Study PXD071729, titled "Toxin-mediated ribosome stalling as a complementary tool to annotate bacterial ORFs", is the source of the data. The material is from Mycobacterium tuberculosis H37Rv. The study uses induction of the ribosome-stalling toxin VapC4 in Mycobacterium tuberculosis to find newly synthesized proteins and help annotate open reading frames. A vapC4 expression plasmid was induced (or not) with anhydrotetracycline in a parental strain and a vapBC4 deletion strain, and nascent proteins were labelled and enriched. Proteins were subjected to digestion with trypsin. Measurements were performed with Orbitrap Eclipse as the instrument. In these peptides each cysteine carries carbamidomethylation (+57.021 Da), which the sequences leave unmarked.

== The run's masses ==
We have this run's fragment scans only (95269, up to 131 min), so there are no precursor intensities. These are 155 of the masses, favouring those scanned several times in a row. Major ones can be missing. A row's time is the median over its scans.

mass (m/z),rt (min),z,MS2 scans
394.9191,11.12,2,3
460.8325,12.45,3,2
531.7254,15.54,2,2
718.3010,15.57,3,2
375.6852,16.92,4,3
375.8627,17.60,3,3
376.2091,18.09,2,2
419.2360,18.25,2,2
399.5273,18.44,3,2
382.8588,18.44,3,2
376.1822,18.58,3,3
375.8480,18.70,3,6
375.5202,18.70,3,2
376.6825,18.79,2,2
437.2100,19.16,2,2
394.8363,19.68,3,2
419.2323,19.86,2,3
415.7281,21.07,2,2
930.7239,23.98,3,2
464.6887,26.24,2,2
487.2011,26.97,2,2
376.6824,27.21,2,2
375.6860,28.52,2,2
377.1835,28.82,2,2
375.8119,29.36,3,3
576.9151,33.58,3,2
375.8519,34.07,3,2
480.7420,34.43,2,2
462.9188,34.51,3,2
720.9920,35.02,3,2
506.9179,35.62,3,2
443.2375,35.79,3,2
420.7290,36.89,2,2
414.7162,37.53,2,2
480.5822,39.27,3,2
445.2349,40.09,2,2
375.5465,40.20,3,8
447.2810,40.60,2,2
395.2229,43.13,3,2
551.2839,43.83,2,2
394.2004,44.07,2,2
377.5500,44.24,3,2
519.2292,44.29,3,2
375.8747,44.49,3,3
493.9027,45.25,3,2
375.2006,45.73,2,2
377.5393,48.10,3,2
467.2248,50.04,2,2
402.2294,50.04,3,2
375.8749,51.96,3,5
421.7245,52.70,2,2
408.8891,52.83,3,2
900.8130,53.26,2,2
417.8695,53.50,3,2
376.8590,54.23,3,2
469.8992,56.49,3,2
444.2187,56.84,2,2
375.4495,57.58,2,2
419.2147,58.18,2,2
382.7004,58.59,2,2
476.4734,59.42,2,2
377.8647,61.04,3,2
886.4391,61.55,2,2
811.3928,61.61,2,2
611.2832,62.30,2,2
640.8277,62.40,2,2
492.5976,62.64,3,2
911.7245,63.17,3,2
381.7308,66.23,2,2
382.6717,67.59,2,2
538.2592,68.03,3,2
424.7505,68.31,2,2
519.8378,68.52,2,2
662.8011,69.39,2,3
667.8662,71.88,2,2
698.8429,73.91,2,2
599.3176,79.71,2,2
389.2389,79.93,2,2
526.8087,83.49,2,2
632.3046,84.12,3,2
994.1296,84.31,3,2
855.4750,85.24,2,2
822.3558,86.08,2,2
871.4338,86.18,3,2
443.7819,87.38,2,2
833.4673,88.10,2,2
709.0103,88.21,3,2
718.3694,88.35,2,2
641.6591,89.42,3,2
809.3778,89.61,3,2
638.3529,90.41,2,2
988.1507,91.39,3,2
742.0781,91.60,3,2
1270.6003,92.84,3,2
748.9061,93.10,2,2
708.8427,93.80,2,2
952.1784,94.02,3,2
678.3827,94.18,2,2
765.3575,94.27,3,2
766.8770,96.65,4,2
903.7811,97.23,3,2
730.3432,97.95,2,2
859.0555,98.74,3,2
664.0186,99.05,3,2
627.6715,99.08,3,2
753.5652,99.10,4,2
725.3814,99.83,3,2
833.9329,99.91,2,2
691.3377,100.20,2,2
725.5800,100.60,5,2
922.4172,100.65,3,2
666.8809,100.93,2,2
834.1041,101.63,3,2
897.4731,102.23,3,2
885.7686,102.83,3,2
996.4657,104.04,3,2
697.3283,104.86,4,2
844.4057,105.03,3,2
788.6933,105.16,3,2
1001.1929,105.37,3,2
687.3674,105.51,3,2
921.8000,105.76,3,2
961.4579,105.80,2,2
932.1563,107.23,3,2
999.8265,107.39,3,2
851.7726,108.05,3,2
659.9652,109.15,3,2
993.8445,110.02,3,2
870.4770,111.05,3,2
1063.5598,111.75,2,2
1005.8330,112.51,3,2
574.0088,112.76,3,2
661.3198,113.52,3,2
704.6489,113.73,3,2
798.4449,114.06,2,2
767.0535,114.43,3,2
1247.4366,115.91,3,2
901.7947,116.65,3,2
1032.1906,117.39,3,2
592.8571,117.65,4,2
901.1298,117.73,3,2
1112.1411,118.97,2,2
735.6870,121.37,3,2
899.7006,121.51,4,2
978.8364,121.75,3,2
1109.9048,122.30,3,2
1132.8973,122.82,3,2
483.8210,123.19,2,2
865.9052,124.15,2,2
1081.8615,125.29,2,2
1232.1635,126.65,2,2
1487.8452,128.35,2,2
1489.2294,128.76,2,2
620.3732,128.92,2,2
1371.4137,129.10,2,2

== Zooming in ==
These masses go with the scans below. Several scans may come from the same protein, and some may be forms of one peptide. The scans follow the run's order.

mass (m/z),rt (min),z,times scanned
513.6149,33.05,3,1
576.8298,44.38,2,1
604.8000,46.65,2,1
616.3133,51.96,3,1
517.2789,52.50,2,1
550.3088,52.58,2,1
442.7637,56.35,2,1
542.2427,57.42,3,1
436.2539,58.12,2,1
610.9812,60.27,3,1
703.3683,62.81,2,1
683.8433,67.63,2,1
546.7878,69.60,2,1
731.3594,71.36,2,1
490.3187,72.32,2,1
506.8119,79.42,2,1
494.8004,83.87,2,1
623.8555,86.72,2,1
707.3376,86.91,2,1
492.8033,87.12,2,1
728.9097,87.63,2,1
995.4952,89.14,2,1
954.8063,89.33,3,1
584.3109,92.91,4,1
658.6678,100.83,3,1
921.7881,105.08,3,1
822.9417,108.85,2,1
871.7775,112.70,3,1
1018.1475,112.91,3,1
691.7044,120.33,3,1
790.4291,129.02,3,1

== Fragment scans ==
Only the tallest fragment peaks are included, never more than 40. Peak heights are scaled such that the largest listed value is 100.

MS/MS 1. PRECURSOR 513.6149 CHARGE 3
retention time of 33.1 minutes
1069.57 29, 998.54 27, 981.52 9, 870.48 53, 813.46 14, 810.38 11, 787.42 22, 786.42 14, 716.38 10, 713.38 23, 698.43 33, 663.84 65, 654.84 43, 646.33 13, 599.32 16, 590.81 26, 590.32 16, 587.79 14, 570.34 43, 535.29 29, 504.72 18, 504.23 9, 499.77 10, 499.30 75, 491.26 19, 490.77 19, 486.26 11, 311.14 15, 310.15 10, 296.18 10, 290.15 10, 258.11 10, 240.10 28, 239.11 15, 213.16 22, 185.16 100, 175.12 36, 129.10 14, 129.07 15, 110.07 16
Rank 1: LVEQAQGDKAPVQR
Assignment confidence: high
Source protein: Probable copper-exporting P-type ATPase V (ctpV, P9WPS3)
Marked peaks: 175.12 [y1] | 185.16 [a2] | 213.16 [b2] | 240.10 [int. EQ-H2O] | 258.11 [int. EQ] | 490.77 [y9-H2O^2+] | 491.26 [y9-NH3^2+] | 499.30 [y4] | 499.77 [y9^2+] | 535.29 [y10^2+] | 570.34 [y5] | 590.32 [y11-H2O^2+] | 590.81 [y11-NH3^2+] | 599.32 [y11^2+] | 654.84 [y12-H2O^2+] | 663.84 [y12^2+] | 698.43 [y6] | 713.38 [y13^2+] | 813.46 [y7] | 870.48 [y8] | 981.52 [y9-NH3] | 998.54 [y9] | 1069.57 [y10]

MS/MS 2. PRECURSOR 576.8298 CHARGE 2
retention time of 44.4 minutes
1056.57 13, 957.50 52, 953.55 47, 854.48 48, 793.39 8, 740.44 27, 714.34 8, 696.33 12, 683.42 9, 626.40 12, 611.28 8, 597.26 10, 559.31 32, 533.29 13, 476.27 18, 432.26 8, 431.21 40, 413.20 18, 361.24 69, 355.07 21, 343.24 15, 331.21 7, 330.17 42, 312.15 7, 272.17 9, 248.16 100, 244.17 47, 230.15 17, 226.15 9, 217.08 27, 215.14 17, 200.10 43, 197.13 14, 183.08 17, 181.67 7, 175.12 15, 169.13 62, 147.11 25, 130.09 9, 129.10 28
Rank 1: AQVNGGPVVVGR
Assignment confidence: high
Source protein: Probable copper-exporting P-type ATPase V (ctpV, P9WPS3)
Marked peaks: 175.12 [y1] | 183.08 [b2-NH3] | 200.10 [b2] | 331.21 [y3] | 626.40 [y6] | 683.42 [y7] | 740.44 [y8] | 854.48 [y9] | 953.55 [y10]

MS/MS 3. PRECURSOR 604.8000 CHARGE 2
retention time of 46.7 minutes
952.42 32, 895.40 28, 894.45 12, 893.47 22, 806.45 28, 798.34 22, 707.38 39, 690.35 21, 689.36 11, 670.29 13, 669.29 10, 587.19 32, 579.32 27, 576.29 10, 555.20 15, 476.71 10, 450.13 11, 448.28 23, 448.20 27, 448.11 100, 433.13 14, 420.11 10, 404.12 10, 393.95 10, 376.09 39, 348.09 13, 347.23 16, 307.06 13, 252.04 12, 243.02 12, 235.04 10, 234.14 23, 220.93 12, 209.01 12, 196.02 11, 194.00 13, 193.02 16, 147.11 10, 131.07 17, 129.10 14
Rank 1: GSGNSVQMTLSK
Assignment confidence: high
Source protein: Lipoarabinomannan carrier protein LprG (lprG, P9WK45)
Marked peaks: 129.10 [y1-H2O] | 147.11 [y1] | 234.14 [y2] | 347.23 [y3] | 448.28 [y4] | 576.29 [y11^2+] | 579.32 [y5] | 689.36 [y6-H2O] | 690.35 [y6-NH3] | 707.38 [y6] | 806.45 [y7] | 893.47 [y8]

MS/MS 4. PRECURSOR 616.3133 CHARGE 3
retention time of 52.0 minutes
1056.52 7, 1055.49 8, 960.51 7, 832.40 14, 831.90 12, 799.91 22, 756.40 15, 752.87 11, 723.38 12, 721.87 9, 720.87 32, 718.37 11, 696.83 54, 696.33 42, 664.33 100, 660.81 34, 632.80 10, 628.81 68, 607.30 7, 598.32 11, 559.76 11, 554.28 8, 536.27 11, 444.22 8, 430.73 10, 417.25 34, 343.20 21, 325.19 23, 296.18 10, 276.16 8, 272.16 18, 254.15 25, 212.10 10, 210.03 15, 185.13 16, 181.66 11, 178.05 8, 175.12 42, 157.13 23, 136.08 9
Rank 1: LASAIAGGAPM[Oxidation]YQRPGDR
Assignment confidence: fairly high
Source protein: Probable fatty acid synthase Fas (Fatty acid synthetase) (fas, P95029)
Marked peaks: 136.08 [immonium Y] | 157.13 [a2] | 175.12 [y1] | 185.13 [b2] | 254.15 [b3-H2O] | 272.16 [b3] | 325.19 [b4-H2O] | 343.20 [b4] | 444.22 [y4] | 559.76 [y9-NH3^2+] | 628.81 [y12-CH4SO^2+] | 660.81 [y12^2+] | 664.33 [y13-CH4SO^2+] | 696.33 [y13^2+] | 696.83 [y13^2+ isotope] | 720.87 [y14-CH4SO^2+] | 752.87 [y14^2+] | 799.91 [y16-CH4SO^2+] | 831.90 [y16^2+]

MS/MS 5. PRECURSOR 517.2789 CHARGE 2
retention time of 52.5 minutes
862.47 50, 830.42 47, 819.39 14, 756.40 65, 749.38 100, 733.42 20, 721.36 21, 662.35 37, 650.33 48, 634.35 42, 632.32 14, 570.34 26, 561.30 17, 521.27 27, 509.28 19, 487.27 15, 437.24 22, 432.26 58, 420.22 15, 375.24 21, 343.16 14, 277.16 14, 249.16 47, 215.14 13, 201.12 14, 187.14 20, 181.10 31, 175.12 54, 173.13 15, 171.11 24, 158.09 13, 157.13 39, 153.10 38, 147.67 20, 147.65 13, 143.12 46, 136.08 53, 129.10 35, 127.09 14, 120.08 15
Rank 1: YLADQGPLR as its M+1 isotope
Assignment confidence: low
Source protein: Probable acyl-CoA dehydrogenase FadE35 (fadE35, O53577), if the peptide is right
Marked peaks: 136.08 [immonium Y] | 158.09 [y1-NH3] | 175.12 [y1] | 249.16 [a2] | 277.16 [b2] | 570.34 [y5] | 756.40 [y7]

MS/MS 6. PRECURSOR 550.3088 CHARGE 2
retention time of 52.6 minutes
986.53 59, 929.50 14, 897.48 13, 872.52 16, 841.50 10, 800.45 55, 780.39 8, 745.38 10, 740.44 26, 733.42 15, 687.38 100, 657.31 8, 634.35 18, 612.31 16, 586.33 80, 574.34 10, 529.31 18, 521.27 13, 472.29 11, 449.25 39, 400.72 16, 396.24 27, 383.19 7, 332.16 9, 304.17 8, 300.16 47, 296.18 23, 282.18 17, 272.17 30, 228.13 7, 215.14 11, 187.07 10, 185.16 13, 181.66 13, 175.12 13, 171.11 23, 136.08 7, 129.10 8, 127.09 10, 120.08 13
Rank 1: IGELTGGPVTR
Assignment confidence: high
Source protein: Probable acyl-CoA dehydrogenase FadE35 (fadE35, O53577)
Marked peaks: 171.11 [b2] | 175.12 [y1] | 187.07 [int. GE] | 215.14 [int. LT] | 300.16 [b3] | 472.29 [y4] | 529.31 [y5] | 586.33 [y6] | 687.38 [y7] | 929.50 [y9] | 986.53 [y10]

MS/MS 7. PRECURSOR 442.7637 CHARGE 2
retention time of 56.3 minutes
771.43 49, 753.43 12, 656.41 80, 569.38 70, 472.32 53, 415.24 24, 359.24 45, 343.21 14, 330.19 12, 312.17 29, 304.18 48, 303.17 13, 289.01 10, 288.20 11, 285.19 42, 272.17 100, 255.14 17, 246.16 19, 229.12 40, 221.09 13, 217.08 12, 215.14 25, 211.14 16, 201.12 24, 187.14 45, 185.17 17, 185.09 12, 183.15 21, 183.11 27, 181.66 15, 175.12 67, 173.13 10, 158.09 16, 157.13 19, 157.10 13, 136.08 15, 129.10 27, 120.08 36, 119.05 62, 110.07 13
Rank 1: LDSPIIAR
Assignment confidence: high
Source protein: HTH-type transcriptional regulator LysG (lysG, P9WMF5)
Marked peaks: 157.10 [int. SP-CO] | 158.09 [y1-NH3] | 175.12 [y1] | 183.15 [int. PI-CO] | 185.09 [int. SP] | 201.12 [a2] | 211.14 [int. PI] | 229.12 [b2] | 246.16 [y2] | 285.19 [y5^2+] | 359.24 [y3] | 472.32 [y4] | 569.38 [y5] | 656.41 [y6] | 753.43 [y7-H2O] | 771.43 [y7]

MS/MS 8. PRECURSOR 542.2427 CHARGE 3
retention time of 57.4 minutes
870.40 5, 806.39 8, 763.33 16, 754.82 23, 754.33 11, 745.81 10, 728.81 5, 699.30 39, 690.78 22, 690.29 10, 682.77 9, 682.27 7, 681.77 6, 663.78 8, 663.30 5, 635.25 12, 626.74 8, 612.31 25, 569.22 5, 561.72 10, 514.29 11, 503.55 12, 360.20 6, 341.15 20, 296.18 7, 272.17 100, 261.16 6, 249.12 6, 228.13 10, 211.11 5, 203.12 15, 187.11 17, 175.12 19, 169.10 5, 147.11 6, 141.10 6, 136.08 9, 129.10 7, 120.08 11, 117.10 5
Rank 1: unknown

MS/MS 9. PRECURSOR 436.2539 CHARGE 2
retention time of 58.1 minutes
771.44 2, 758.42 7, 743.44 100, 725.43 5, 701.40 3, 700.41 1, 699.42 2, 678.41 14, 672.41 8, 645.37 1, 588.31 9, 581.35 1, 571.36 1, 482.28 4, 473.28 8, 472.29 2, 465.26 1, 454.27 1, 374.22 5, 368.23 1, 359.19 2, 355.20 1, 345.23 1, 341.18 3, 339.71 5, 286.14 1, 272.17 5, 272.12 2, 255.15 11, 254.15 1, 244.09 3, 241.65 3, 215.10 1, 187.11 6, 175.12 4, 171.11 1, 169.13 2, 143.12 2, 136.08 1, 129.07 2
Rank 1: LGIDVGAAR
Assignment confidence: high
Source protein: Putative pre-16S rRNA nuclease (Rv2554c, P9WGV7)
Marked peaks: 143.12 [a2] | 171.11 [b2] | 175.12 [y1] | 374.22 [y4] | 473.28 [y5] | 588.31 [y6] | 701.40 [y7] | 758.42 [y8]
Probable co-eluting peptide: GADVDGIPVHAVR/3 at m/z 435.90, with 129.07 [b2] | 244.09 [b3] | 345.23 [y3] | 482.28 [y4] | 581.35 [y5] | 678.41 [y6]

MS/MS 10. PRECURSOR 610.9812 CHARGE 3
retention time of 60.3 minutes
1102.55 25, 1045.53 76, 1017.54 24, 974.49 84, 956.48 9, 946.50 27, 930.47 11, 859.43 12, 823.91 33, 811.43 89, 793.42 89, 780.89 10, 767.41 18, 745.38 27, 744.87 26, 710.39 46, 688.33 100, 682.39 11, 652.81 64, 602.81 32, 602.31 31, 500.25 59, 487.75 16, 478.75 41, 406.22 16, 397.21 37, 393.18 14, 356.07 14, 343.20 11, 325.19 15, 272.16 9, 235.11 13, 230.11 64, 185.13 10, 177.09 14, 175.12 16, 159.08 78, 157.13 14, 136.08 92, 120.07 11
Relative to scan 4, the neutral mass is about 16.00 Da lighter. The peaks in common include that scan's b2, b3, b4 and y1. Moved by the same mass, divided by the ion's charge: scan 4's y12^2+ to 652.81, y13^2+ to 688.33, y14^2+ to 744.87, y16^2+ to 823.91.
Rank 1: LASAIAGGAPMYQRPGDR
Assignment confidence: fairly high
Source protein: Probable fatty acid synthase Fas (Fatty acid synthetase) (fas, P95029)
Marked peaks: 136.08 [immonium Y] | 157.13 [a2] | 175.12 [y1] | 185.13 [b2] | 230.11 [int. ASA] | 272.16 [b3] | 325.19 [b4-H2O] | 343.20 [b4] | 652.81 [y12^2+] | 688.33 [y13^2+] | 744.87 [y14^2+] | 745.38 [y14^2+ isotope] | 823.91 [y16^2+] | 859.43 [y17^2+]
Probable co-eluting peptide: VREDPLTYAGT/2 at m/z 611.31, with 120.07 [y1] | 177.09 [y2] | 500.25 [b4] | 710.39 [b6] | 811.43 [b7] | 974.49 [b8] | 1045.53 [b9]

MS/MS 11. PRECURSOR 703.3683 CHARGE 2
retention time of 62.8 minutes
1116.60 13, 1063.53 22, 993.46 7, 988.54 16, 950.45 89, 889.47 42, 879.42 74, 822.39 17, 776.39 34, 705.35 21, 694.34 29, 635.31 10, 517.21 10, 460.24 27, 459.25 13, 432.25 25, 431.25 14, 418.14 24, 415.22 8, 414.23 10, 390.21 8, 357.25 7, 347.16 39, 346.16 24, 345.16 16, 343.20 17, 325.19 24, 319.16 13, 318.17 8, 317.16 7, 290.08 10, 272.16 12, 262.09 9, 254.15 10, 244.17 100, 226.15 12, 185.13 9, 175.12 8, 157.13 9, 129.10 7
Against scan 10, this peptide measures about 425.20 Da lighter. Shared peaks include that scan's b2, b3, b4 and y1.
Rank 1: LASAIAGGAPMYQR
Assignment confidence: high
Source protein: Probable fatty acid synthase Fas (Fatty acid synthetase) (fas, P95029)
Marked peaks: 157.13 [a2] | 175.12 [y1] | 185.13 [b2] | 244.17 [a3] | 254.15 [b3-H2O] | 272.16 [b3] | 325.19 [b4-H2O] | 343.20 [b4] | 694.34 [y5] | 822.39 [y7] | 879.42 [y8] | 950.45 [y9] | 1063.53 [y10]

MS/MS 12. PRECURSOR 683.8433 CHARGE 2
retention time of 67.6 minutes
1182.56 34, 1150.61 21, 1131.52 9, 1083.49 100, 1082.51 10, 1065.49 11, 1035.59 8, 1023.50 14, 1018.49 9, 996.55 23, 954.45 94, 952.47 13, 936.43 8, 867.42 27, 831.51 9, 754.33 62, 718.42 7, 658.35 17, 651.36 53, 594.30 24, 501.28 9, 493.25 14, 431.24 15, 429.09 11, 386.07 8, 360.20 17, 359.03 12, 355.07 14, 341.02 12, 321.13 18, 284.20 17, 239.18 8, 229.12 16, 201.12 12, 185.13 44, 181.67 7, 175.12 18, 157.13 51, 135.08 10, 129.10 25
Rank 1: ALVESLCYAGQR
Assignment confidence: high
Source protein: Probable acyl-CoA dehydrogenase FadE35 (fadE35, O53577)
Marked peaks: 157.13 [a2] | 175.12 [y1] | 185.13 [b2] | 201.12 [int. SL] | 229.12 [int. VE] | 284.20 [b3] | 360.20 [y3] | 431.24 [y4] | 594.30 [y5] | 754.33 [y6] | 867.42 [y7] | 936.43 [y8-H2O] | 954.45 [y8] | 1065.49 [y9-H2O] | 1083.49 [y9] | 1182.56 [y10]

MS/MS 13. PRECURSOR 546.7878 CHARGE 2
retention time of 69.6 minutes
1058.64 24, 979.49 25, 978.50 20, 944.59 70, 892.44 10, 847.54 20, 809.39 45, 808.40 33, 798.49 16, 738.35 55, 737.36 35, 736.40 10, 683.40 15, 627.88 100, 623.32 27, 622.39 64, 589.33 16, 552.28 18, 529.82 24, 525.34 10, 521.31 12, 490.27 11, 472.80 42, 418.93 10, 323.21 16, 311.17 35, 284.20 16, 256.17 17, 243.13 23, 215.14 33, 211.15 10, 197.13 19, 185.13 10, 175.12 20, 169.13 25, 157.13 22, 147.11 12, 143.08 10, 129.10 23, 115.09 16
Rank 1: LGLAN[Deamidated]ATFER
Assignment confidence: fairly high
Source protein: S-adenosylmethionine-dependent methyltransferase Rv2258c (Rv2258c, O53532)
Marked peaks: 175.12 [y1] | 284.20 [b3] | 552.28 [y4] | 623.32 [y5] | 738.35 [y6] | 809.39 [y7] | 979.49 [y9]

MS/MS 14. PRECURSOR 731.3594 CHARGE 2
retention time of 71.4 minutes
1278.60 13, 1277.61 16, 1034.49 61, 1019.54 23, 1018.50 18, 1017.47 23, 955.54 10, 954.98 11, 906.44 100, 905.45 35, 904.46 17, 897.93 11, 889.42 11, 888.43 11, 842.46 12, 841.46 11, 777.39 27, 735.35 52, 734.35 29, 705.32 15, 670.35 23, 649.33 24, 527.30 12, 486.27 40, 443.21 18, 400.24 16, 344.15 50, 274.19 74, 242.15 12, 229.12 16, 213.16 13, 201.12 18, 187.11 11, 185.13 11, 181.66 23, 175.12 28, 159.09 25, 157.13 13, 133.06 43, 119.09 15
Rank 1: LAGWQEQYPDVR
Assignment confidence: high
Source protein: Universal stress protein Rv2026c (Rv2026c, P9WFD1)
Marked peaks: 157.13 [a2] | 159.09 [immonium W] | 175.12 [y1] | 185.13 [b2] | 242.15 [b3] | 274.19 [y2] | 486.27 [y4] | 649.33 [y5] | 777.39 [y6] | 888.43 [y7-H2O] | 906.44 [y7] | 1017.47 [y8-NH3] | 1034.49 [y8]
Probable co-eluting peptide: VEDVLGLPQNTM[Oxidation]K/2 at m/z 730.38, with 229.12 [b2] | 344.15 [b3] | 443.21 [b4] | 734.35 [y6] | 904.46 [y8]

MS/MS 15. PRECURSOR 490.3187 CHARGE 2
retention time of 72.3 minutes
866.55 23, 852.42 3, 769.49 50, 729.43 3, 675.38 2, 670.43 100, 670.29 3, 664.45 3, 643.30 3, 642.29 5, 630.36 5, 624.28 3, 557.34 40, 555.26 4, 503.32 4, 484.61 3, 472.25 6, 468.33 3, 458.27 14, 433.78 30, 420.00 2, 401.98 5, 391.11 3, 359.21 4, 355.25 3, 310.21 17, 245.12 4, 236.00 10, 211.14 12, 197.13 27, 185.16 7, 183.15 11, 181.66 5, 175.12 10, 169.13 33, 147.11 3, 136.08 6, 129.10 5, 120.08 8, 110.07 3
Rank 1: IPVIVVRPS
Assignment confidence: high
Source protein: Universal stress protein Rv2026c (Rv2026c, P9WFD1)
Marked peaks: 169.13 [int. PV-CO] | 183.15 [a2] | 197.13 [int. PV] | 211.14 [b2] | 310.21 [b3] | 355.25 [int. VVR] | 359.21 [y3] | 433.78 [y8^2+] | 458.27 [y4] | 557.34 [y5] | 664.45 [int. PVIVVR] | 670.43 [y6] | 769.49 [y7] | 866.55 [y8]

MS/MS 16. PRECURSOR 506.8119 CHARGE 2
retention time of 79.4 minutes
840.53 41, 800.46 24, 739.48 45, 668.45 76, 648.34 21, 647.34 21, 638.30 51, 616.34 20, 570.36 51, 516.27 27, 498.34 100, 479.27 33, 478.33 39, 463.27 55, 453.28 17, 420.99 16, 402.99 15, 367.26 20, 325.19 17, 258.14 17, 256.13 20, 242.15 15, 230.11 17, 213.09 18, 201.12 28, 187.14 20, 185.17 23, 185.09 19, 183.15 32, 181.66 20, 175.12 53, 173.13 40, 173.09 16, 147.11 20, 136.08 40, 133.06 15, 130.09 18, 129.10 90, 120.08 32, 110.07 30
Rank 1: ATTAGIPLLR
Assignment confidence: high
Source protein: HTH-type transcriptional regulator LysG (lysG, P9WMF5)
Marked peaks: 173.09 [b2] | 175.12 [y1] | 230.11 [int. TAG] | 242.15 [int. AGI] | 256.13 [b3-H2O] | 498.34 [y4] | 668.45 [y6] | 739.48 [y7] | 840.53 [y8]

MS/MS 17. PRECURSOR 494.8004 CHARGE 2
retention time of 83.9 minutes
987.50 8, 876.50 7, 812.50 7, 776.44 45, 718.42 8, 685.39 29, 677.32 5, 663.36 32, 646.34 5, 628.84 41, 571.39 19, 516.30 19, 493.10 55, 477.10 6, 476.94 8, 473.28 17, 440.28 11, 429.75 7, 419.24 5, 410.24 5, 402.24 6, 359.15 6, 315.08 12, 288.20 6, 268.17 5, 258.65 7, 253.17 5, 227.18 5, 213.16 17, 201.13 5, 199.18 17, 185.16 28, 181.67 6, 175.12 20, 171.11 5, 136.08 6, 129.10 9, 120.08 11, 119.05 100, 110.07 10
Rank 1: VLLW[Trp->Kynurenin]AVQR
Assignment confidence: fairly high
Source protein: Probable fatty acid synthase Fas (Fatty acid synthetase) (fas, P95029)
Marked peaks: 175.12 [y1] | 185.16 [a2] | 213.16 [b2] | 402.24 [y3] | 473.28 [y4] | 646.34 [y5-NH3] | 663.36 [y5] | 776.44 [y6]

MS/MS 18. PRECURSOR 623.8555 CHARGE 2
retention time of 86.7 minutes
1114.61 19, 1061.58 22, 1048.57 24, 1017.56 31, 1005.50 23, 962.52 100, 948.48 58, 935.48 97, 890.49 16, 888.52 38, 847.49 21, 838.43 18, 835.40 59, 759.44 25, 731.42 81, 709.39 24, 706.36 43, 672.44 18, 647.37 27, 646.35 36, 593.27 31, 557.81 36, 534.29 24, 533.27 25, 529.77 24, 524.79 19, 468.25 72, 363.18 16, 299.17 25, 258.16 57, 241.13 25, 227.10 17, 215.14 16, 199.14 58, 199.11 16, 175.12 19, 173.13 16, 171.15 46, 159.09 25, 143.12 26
Rank 1: VVLPESFIQSK
Assignment confidence: fairly high
Source protein: Probable acyl-CoA dehydrogenase FadE35 (fadE35, O53577)
Marked peaks: 171.15 [a2] | 199.14 [b2] | 468.25 [y8^2+] | 524.79 [y9^2+] | 709.39 [y6] | 838.43 [y7] | 935.48 [y8] | 1048.57 [y9]
Probable co-eluting peptide: MPESELISLAR/2 at m/z 623.33, with 175.12 [y1] | 672.44 [y6] | 888.52 [y8] | 1017.56 [y9] | 1114.61 [y10]

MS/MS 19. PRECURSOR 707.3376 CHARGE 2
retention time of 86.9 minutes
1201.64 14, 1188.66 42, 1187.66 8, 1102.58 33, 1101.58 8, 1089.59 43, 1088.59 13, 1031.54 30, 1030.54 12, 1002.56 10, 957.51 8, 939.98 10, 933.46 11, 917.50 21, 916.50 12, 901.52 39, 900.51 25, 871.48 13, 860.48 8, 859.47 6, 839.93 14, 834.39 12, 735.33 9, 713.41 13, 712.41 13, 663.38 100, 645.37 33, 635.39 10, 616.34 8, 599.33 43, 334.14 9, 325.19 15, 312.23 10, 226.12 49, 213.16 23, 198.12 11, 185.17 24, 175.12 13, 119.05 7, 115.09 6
Rank 1: DFAFVVSSEADAR
Assignment confidence: fairly high
Source protein: Probable fatty acid synthase Fas (Fatty acid synthetase) (fas, P95029)
Marked peaks: 175.12 [y1] | 334.14 [b3] | 735.33 [y7] | 834.39 [y8] | 933.46 [y9]
Probable co-eluting peptide: LVVANGFLPAAQGR/2 at m/z 706.90, with 213.16 [b2] | 312.23 [b3] | 599.33 [y6] | 712.41 [y7] | 916.50 [y9] | 1030.54 [y10] | 1101.58 [y11]

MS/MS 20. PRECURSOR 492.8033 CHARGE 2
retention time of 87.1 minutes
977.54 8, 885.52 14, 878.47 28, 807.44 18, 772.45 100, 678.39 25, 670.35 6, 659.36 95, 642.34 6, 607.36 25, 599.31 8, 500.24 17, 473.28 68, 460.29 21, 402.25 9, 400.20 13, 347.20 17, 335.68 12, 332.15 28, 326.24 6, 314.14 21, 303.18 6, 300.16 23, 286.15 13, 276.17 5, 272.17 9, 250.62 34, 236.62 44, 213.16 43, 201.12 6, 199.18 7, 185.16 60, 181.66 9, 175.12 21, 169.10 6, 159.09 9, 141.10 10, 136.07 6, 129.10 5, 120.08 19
Against scan 17, this peptide measures about 3.99 Da lighter. The peaks in common include scan 17's b2, y1, y3 and y4. Shifted by that mass: scan 17's y5 to 659.36, y6 to 772.45.
Rank 1: VLLWAVQR
Assignment confidence: high
Source protein: Probable fatty acid synthase Fas (Fatty acid synthetase) (fas, P95029)
Marked peaks: 159.09 [immonium W] | 175.12 [y1] | 185.16 [a2] | 213.16 [b2] | 303.18 [y2] | 326.24 [b3] | 402.25 [y3] | 473.28 [y4] | 642.34 [y5-NH3] | 659.36 [y5] | 772.45 [y6] | 885.52 [y7]
Probable co-eluting peptide: HGHPAVAEAFLATR/3 at m/z 492.93, with 276.17 [y2] | 332.15 [b3] | 347.20 [y3] | 460.29 [y4] | 500.24 [b5] | 599.31 [b6] | 607.36 [y5] | 670.35 [b7] | 678.39 [y6] | 807.44 [y7] | 878.47 [y8] | 977.54 [y9]

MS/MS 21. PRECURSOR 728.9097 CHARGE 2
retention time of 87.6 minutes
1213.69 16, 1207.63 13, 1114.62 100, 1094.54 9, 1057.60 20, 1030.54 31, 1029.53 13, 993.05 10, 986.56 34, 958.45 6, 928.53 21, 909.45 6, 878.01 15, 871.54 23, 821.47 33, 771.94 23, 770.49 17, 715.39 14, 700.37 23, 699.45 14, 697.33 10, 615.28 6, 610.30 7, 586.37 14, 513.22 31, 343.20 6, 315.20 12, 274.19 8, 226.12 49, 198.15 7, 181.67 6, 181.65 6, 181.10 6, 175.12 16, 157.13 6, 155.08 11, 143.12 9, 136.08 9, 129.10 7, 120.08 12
Rank 1: ATAVGADTALAQIVR
Assignment confidence: high
Source protein: Probable copper-exporting P-type ATPase V (ctpV, P9WPS3)
Marked peaks: 155.08 [b2-H2O] | 175.12 [y1] | 226.12 [b3-H2O] | 274.19 [y2] | 315.20 [a4] | 343.20 [b4] | 586.37 [y5] | 699.45 [y6] | 770.49 [y7] | 871.54 [y8] | 986.56 [y9] | 1057.60 [y10] | 1114.62 [y11] | 1213.69 [y12]

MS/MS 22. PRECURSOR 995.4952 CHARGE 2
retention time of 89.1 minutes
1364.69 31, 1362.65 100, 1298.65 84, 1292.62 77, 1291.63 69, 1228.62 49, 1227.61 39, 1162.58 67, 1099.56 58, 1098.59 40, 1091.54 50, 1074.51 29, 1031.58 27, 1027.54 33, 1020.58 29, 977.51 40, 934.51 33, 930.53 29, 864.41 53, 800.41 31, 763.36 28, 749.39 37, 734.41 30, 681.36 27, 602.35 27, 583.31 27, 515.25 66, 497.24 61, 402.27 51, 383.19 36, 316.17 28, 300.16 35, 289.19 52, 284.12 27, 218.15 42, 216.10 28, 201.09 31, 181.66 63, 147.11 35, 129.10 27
Rank 1: ADLTGGLAEANLDM[Oxidation]AELAAK
Assignment confidence: high
Source protein: Probable fatty acid synthase Fas (Fatty acid synthetase) (fas, P95029)
Marked peaks: 129.10 [y1-H2O] | 147.11 [y1] | 201.09 [int. AE] | 216.10 [int. TGG] | 218.15 [y2] | 289.19 [y3] | 300.16 [b3] | 383.19 [b4-H2O] | 402.27 [y4] | 497.24 [b6-H2O] | 515.25 [b6] | 602.35 [y6] | 681.36 [b8-H2O] | 749.39 [y7] | 800.41 [y8-CH4SO] | 864.41 [y8] | 977.51 [y9] | 1027.54 [y10-CH4SO] | 1074.51 [y10-NH3] | 1091.54 [y10] | 1098.59 [y11-CH4SO] | 1162.58 [y11] | 1291.63 [y12] | 1298.65 [y13-CH4SO] | 1362.65 [y13]

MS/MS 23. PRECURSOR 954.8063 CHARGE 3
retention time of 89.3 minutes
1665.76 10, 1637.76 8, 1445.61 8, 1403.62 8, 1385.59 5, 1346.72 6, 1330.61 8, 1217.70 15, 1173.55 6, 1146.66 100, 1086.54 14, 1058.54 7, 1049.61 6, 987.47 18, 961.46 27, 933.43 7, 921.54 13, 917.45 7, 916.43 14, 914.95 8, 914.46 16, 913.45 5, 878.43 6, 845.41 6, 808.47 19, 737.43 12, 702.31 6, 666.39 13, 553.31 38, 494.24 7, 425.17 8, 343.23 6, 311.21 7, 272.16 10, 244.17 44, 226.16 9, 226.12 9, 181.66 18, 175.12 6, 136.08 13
Rank 1: AREQMSAAAAVDEDAEAPGAIAALPSPPR
Assignment confidence: high
Source protein: Probable fatty acid synthase Fas (Fatty acid synthetase) (fas, P95029)
Marked peaks: 175.12 [y1] | 226.12 [int. APG] | 494.24 [b10^2+] | 553.31 [y5] | 666.39 [y6] | 737.43 [y7] | 808.47 [y8] | 916.43 [b9] | 921.54 [y9] | 987.47 [b10] | 1049.61 [y11] | 1058.54 [a11] | 1086.54 [b11] | 1146.66 [y12] | 1217.70 [y13] | 1330.61 [b13] | 1445.61 [b14]

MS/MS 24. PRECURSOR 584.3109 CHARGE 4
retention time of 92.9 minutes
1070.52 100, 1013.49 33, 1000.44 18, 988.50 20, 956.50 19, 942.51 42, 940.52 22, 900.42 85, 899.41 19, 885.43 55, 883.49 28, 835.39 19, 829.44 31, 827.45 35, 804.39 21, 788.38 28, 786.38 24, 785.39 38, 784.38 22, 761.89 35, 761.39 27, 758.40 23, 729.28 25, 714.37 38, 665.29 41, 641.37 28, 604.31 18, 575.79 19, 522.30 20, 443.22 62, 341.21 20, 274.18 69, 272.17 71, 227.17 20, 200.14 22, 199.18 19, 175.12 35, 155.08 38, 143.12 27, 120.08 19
Rank 1: AVAIEETVSQVTGVHAVHAYPR
Assignment confidence: low
Source protein: Probable copper-exporting P-type ATPase V (ctpV, P9WPS3), if the peptide is right
Marked peaks: 143.12 [a2] | 175.12 [y1] | 272.17 [y2] | 604.31 [y11^2+] | 714.37 [b7] | 761.39 [b15^2+] | 761.89 [b15^2+ isotope] | 788.38 [b16-NH3^2+]

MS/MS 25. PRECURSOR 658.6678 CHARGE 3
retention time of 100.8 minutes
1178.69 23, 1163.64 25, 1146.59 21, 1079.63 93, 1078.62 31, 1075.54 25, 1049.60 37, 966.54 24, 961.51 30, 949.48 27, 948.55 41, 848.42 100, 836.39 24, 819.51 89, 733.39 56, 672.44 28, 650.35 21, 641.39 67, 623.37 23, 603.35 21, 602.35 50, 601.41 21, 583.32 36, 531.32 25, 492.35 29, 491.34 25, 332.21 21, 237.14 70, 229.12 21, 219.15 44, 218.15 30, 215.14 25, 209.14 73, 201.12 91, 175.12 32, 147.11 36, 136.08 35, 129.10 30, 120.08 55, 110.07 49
Against scan 22, this peptide measures about 15.99 Da lighter. The peaks in common include that scan's y1, y2 and y6. Moved by the same mass: that scan's y7 to 733.39, y8 to 848.42, y9 to 961.51, y10 to 1075.54, y11 to 1146.59.
Rank 1: ADLTGGLAEANLDMAELAAK
Assignment confidence: fairly high
Source protein: Probable fatty acid synthase Fas (Fatty acid synthetase) (fas, P95029)
Marked peaks: 129.10 [y1-H2O] | 147.11 [y1] | 201.12 [y2-NH3] | 218.15 [y2] | 531.32 [y5] | 602.35 [y6] | 733.39 [y7] | 848.42 [y8] | 961.51 [y9] | 1075.54 [y10] | 1146.59 [y11]

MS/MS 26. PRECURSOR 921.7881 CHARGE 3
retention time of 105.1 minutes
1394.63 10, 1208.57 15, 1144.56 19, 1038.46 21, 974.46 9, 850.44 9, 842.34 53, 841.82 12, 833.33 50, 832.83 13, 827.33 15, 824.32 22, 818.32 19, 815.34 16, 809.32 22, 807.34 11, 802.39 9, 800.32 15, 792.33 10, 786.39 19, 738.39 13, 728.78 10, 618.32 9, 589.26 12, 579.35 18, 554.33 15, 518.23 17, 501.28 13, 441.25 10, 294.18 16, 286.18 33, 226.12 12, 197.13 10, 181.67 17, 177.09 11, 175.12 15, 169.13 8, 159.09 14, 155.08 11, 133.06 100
Rank 1: VVGGQIPTGFDPTVWGISADM[Oxidation]AGSIDR as its M+1 isotope
Assignment confidence: fairly high
Source protein: Probable fatty acid synthase Fas (Fatty acid synthetase) (fas, P95029)
Marked peaks: 159.09 [immonium W] | 175.12 [y1] | 441.25 [b5] | 554.33 [b6] | 618.32 [y6] | 974.46 [y10-CH4SO] | 1038.46 [y10] | 1144.56 [y12-CH4SO] | 1208.57 [y12] | 1394.63 [y13]

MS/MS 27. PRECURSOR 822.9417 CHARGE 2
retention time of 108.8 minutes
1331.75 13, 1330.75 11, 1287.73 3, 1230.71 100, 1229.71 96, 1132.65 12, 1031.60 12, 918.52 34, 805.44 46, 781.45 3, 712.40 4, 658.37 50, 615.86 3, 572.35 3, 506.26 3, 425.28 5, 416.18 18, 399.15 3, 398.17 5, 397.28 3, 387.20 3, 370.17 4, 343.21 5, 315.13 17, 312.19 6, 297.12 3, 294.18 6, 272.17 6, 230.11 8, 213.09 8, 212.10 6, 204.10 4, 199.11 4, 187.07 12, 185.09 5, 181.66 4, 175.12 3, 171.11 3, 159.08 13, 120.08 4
Rank 1: DAQTPTLLFPFAAPR
Assignment confidence: high
Source protein: Probable fatty acid synthase Fas (Fatty acid synthetase) (fas, P95029)
Marked peaks: 120.08 [immonium F] | 159.08 [a2] | 171.11 [int. TP-CO] | 175.12 [y1] | 187.07 [b2] | 199.11 [int. TP] | 212.10 [int. QT-H2O] | 230.11 [int. QT] | 272.17 [y2] | 294.18 [int. PTL-H2O] | 297.12 [b3-H2O] | 312.19 [int. PTL] | 315.13 [b3] | 343.21 [y3] | 387.20 [int. PFAA] | 398.17 [b4-H2O] | 399.15 [b4-NH3] | 416.18 [b4] | 425.28 [int. PTLL] | 572.35 [int. PTLLF] | 658.37 [y6] | 805.44 [y7] | 918.52 [y8] | 1031.60 [y9] | 1132.65 [y10] | 1229.71 [y11] | 1230.71 [y11 isotope] | 1330.75 [y12] | 1331.75 [y12 isotope]

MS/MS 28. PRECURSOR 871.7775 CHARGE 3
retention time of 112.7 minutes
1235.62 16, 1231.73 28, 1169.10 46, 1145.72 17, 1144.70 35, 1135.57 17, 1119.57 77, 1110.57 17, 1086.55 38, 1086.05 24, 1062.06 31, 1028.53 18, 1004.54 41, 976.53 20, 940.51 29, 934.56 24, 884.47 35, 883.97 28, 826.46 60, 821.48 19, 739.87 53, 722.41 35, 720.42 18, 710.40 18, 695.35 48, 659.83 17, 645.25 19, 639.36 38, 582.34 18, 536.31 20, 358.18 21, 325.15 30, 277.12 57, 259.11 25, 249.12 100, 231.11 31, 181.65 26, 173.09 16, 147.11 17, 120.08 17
Rank 1: EFVDDGAIDPDHASPLLVSVFLEK
Assignment confidence: high
Source protein: Probable fatty acid synthase Fas (Fatty acid synthetase) (fas, P95029)
Marked peaks: 120.08 [immonium F] | 147.11 [y1] | 249.12 [a2] | 259.11 [b2-H2O] | 277.12 [b2] | 358.18 [b3-H2O] | 536.31 [y4] | 645.25 [b6-H2O] | 720.42 [y13^2+] | 722.41 [y6] | 821.48 [y7] | 826.46 [y15^2+] | 883.97 [y16^2+] | 884.47 [y16^2+ isotope] | 934.56 [y8] | 940.51 [y17^2+] | 1004.54 [y19^2+] | 1062.06 [y20^2+] | 1110.57 [y21-H2O^2+] | 1119.57 [y21^2+] | 1144.70 [y10] | 1169.10 [y22^2+] | 1231.73 [y11]

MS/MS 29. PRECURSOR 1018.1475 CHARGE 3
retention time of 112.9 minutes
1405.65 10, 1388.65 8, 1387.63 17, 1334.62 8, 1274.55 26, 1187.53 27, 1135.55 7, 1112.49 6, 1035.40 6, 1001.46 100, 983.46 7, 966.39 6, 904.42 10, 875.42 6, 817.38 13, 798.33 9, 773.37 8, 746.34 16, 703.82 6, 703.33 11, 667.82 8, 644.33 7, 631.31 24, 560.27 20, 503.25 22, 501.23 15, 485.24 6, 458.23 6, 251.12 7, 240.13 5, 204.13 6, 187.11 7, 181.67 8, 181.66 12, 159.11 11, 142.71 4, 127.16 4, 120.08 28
Rank 1: SVASGEIEFVDAEAFLLSGEPSADAGPSDGK
Assignment confidence: high
Source protein: Probable acyl-CoA dehydrogenase FadE35 (fadE35, O53577)
Marked peaks: 120.08 [immonium F] | 159.11 [a2] | 187.11 [b2] | 204.13 [y2] | 240.13 [b3-H2O] | 485.24 [y5-H2O] | 501.23 [y11^2+] | 503.25 [y5] | 560.27 [y6] | 631.31 [y7] | 644.33 [b7] | 746.34 [y8] | 773.37 [b8] | 817.38 [y9] | 904.42 [y10] | 983.46 [y11-H2O] | 1001.46 [y11] | 1112.49 [y12-H2O] | 1187.53 [y13] | 1274.55 [y14] | 1334.62 [b13] | 1387.63 [y15] | 1405.65 [b14]

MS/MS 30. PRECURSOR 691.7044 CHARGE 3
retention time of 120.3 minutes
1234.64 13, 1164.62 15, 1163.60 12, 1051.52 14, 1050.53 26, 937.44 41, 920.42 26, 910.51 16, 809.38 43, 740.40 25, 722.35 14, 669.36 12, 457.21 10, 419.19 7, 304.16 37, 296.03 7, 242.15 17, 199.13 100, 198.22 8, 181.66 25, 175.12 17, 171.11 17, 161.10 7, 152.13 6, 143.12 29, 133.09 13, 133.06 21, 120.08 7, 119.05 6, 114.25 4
Rank 1: AVIDQAAAVAILQSW[Trp->Kynurenin]LDER
Assignment confidence: fairly high
Source protein: Putative pre-16S rRNA nuclease (Rv2554c, P9WGV7)
Marked peaks: 143.12 [a2] | 171.11 [b2] | 175.12 [y1] | 242.15 [int. LQ] | 304.16 [y2] | 419.19 [y3] | 669.36 [b7] | 722.35 [y5] | 740.40 [b8] | 809.38 [y6] | 910.51 [b10] | 920.42 [y7-NH3] | 937.44 [y7] | 1050.53 [y8] | 1234.64 [y10]

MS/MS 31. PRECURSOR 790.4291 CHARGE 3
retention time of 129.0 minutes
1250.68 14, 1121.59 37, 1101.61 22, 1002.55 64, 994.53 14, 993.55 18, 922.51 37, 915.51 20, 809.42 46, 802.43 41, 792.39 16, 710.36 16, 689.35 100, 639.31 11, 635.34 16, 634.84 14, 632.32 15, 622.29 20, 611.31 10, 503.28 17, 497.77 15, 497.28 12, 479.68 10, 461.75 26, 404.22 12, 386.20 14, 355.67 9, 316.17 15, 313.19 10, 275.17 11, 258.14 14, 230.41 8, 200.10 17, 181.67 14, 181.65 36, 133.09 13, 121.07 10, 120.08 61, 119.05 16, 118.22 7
Rank 1: AAGPDNLAVIAQFVSLLGEVEQK
Assignment confidence: high
Source protein: S-adenosylmethionine-dependent methyltransferase Rv2258c (Rv2258c, O53532)
Marked peaks: 120.08 [immonium F] | 200.10 [b3] | 258.14 [y2-NH3] | 275.17 [y2] | 313.19 [int. IAQ] | 386.20 [y3-H2O] | 404.22 [y3] | 503.28 [y4] | 622.29 [b7-NH3] | 632.32 [y5] | 639.31 [b7] | 689.35 [y6] | 710.36 [b8] | 792.39 [b9-NH3] | 802.43 [y7] | 809.42 [b9] | 915.51 [y8] | 922.51 [b10] | 993.55 [b11] | 1002.55 [y9] | 1101.61 [y10] | 1121.59 [b12]

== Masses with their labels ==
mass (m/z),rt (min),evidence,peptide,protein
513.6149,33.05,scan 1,LVEQAQGDKAPVQR,ctpV
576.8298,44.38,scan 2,AQVNGGPVVVGR,ctpV
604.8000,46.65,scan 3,GSGNSVQMTLSK,lprG
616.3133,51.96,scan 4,LASAIAGGAPM[Oxidation]YQRPGDR,fas
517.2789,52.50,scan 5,YLADQGPLR as its M+1 isotope (only a guess),"fadE35, if the peptide is right"
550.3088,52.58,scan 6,IGELTGGPVTR,fadE35
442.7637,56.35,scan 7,LDSPIIAR,lysG
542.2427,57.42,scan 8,not assigned,-
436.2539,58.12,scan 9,LGIDVGAAR,Rv2554c
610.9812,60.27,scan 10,LASAIAGGAPMYQRPGDR,fas
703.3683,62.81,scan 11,LASAIAGGAPMYQR,fas
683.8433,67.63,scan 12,ALVESLCYAGQR,fadE35
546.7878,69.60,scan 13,LGLAN[Deamidated]ATFER,Rv2258c
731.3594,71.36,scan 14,LAGWQEQYPDVR,Rv2026c
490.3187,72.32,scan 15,IPVIVVRPS,Rv2026c
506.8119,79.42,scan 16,ATTAGIPLLR,lysG
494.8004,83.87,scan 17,VLLW[Trp->Kynurenin]AVQR,fas
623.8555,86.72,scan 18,VVLPESFIQSK,fadE35
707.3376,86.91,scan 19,DFAFVVSSEADAR,fas
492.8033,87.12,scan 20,VLLWAVQR,fas
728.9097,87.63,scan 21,ATAVGADTALAQIVR,ctpV
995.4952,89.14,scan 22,ADLTGGLAEANLDM[Oxidation]AELAAK,fas
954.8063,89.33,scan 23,AREQMSAAAAVDEDAEAPGAIAALPSPPR,fas
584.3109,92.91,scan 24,AVAIEETVSQVTGVHAVHAYPR (uncertain),"ctpV, if the peptide is right"
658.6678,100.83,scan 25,ADLTGGLAEANLDMAELAAK,fas
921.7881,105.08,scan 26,VVGGQIPTGFDPTVWGISADM[Oxidation]AGSIDR as its M+1 isotope,fas
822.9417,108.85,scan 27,DAQTPTLLFPFAAPR,fas
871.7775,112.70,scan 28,EFVDDGAIDPDHASPLLVSVFLEK,fas
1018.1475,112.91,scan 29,SVASGEIEFVDAEAFLLSGEPSADAGPSDGK,fadE35
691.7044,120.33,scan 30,AVIDQAAAVAILQSW[Trp->Kynurenin]LDER,Rv2554c
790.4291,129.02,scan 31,AAGPDNLAVIAQFVSLLGEVEQK,Rv2258c

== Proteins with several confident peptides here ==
- Scans 1, 2 and 21: 3 peptides of Probable copper-exporting P-type ATPase V (ctpV, P9WPS3). These scans cover residues 342-370 and 532-543 of its 770 residues. Scan 24 may belong here too.
- Scans 4, 10, 11, 17, 19, 20, 22, 23, 25, 26, 27 and 28: 9 peptides of Probable fatty acid synthase Fas (Fatty acid synthetase) (fas, P95029). These scans cover residues 2210-2224, 2242-2249, 2372-2420, 2522-2558, 2600-2626 and 3021-3038 of its 3069 residues.
- Scans 6, 12, 18 and 29: 4 peptides of Probable acyl-CoA dehydrogenase FadE35 (fadE35, O53577). These scans cover residues 66-76, 101-111, 280-310 and 337-348 of its 593 residues. Scan 5 may belong here too.
- Scans 7 and 16: 2 peptides of HTH-type transcriptional regulator LysG (lysG, P9WMF5). These scans cover residues 61-70 and 273-280 of its 303 residues.
- Scans 9 and 30: 2 peptides of Putative pre-16S rRNA nuclease (Rv2554c, P9WGV7). These scans cover residues 25-33 and 139-157 of its 170 residues.
- Scans 13 and 31: 2 peptides of S-adenosylmethionine-dependent methyltransferase Rv2258c (Rv2258c, O53532). These scans cover residues 97-119 and 218-227 of its 353 residues.
- Scans 14 and 15: 2 peptides of Universal stress protein Rv2026c (Rv2026c, P9WFD1). These scans cover residues 223-234 and 286-294 of its 294 residues.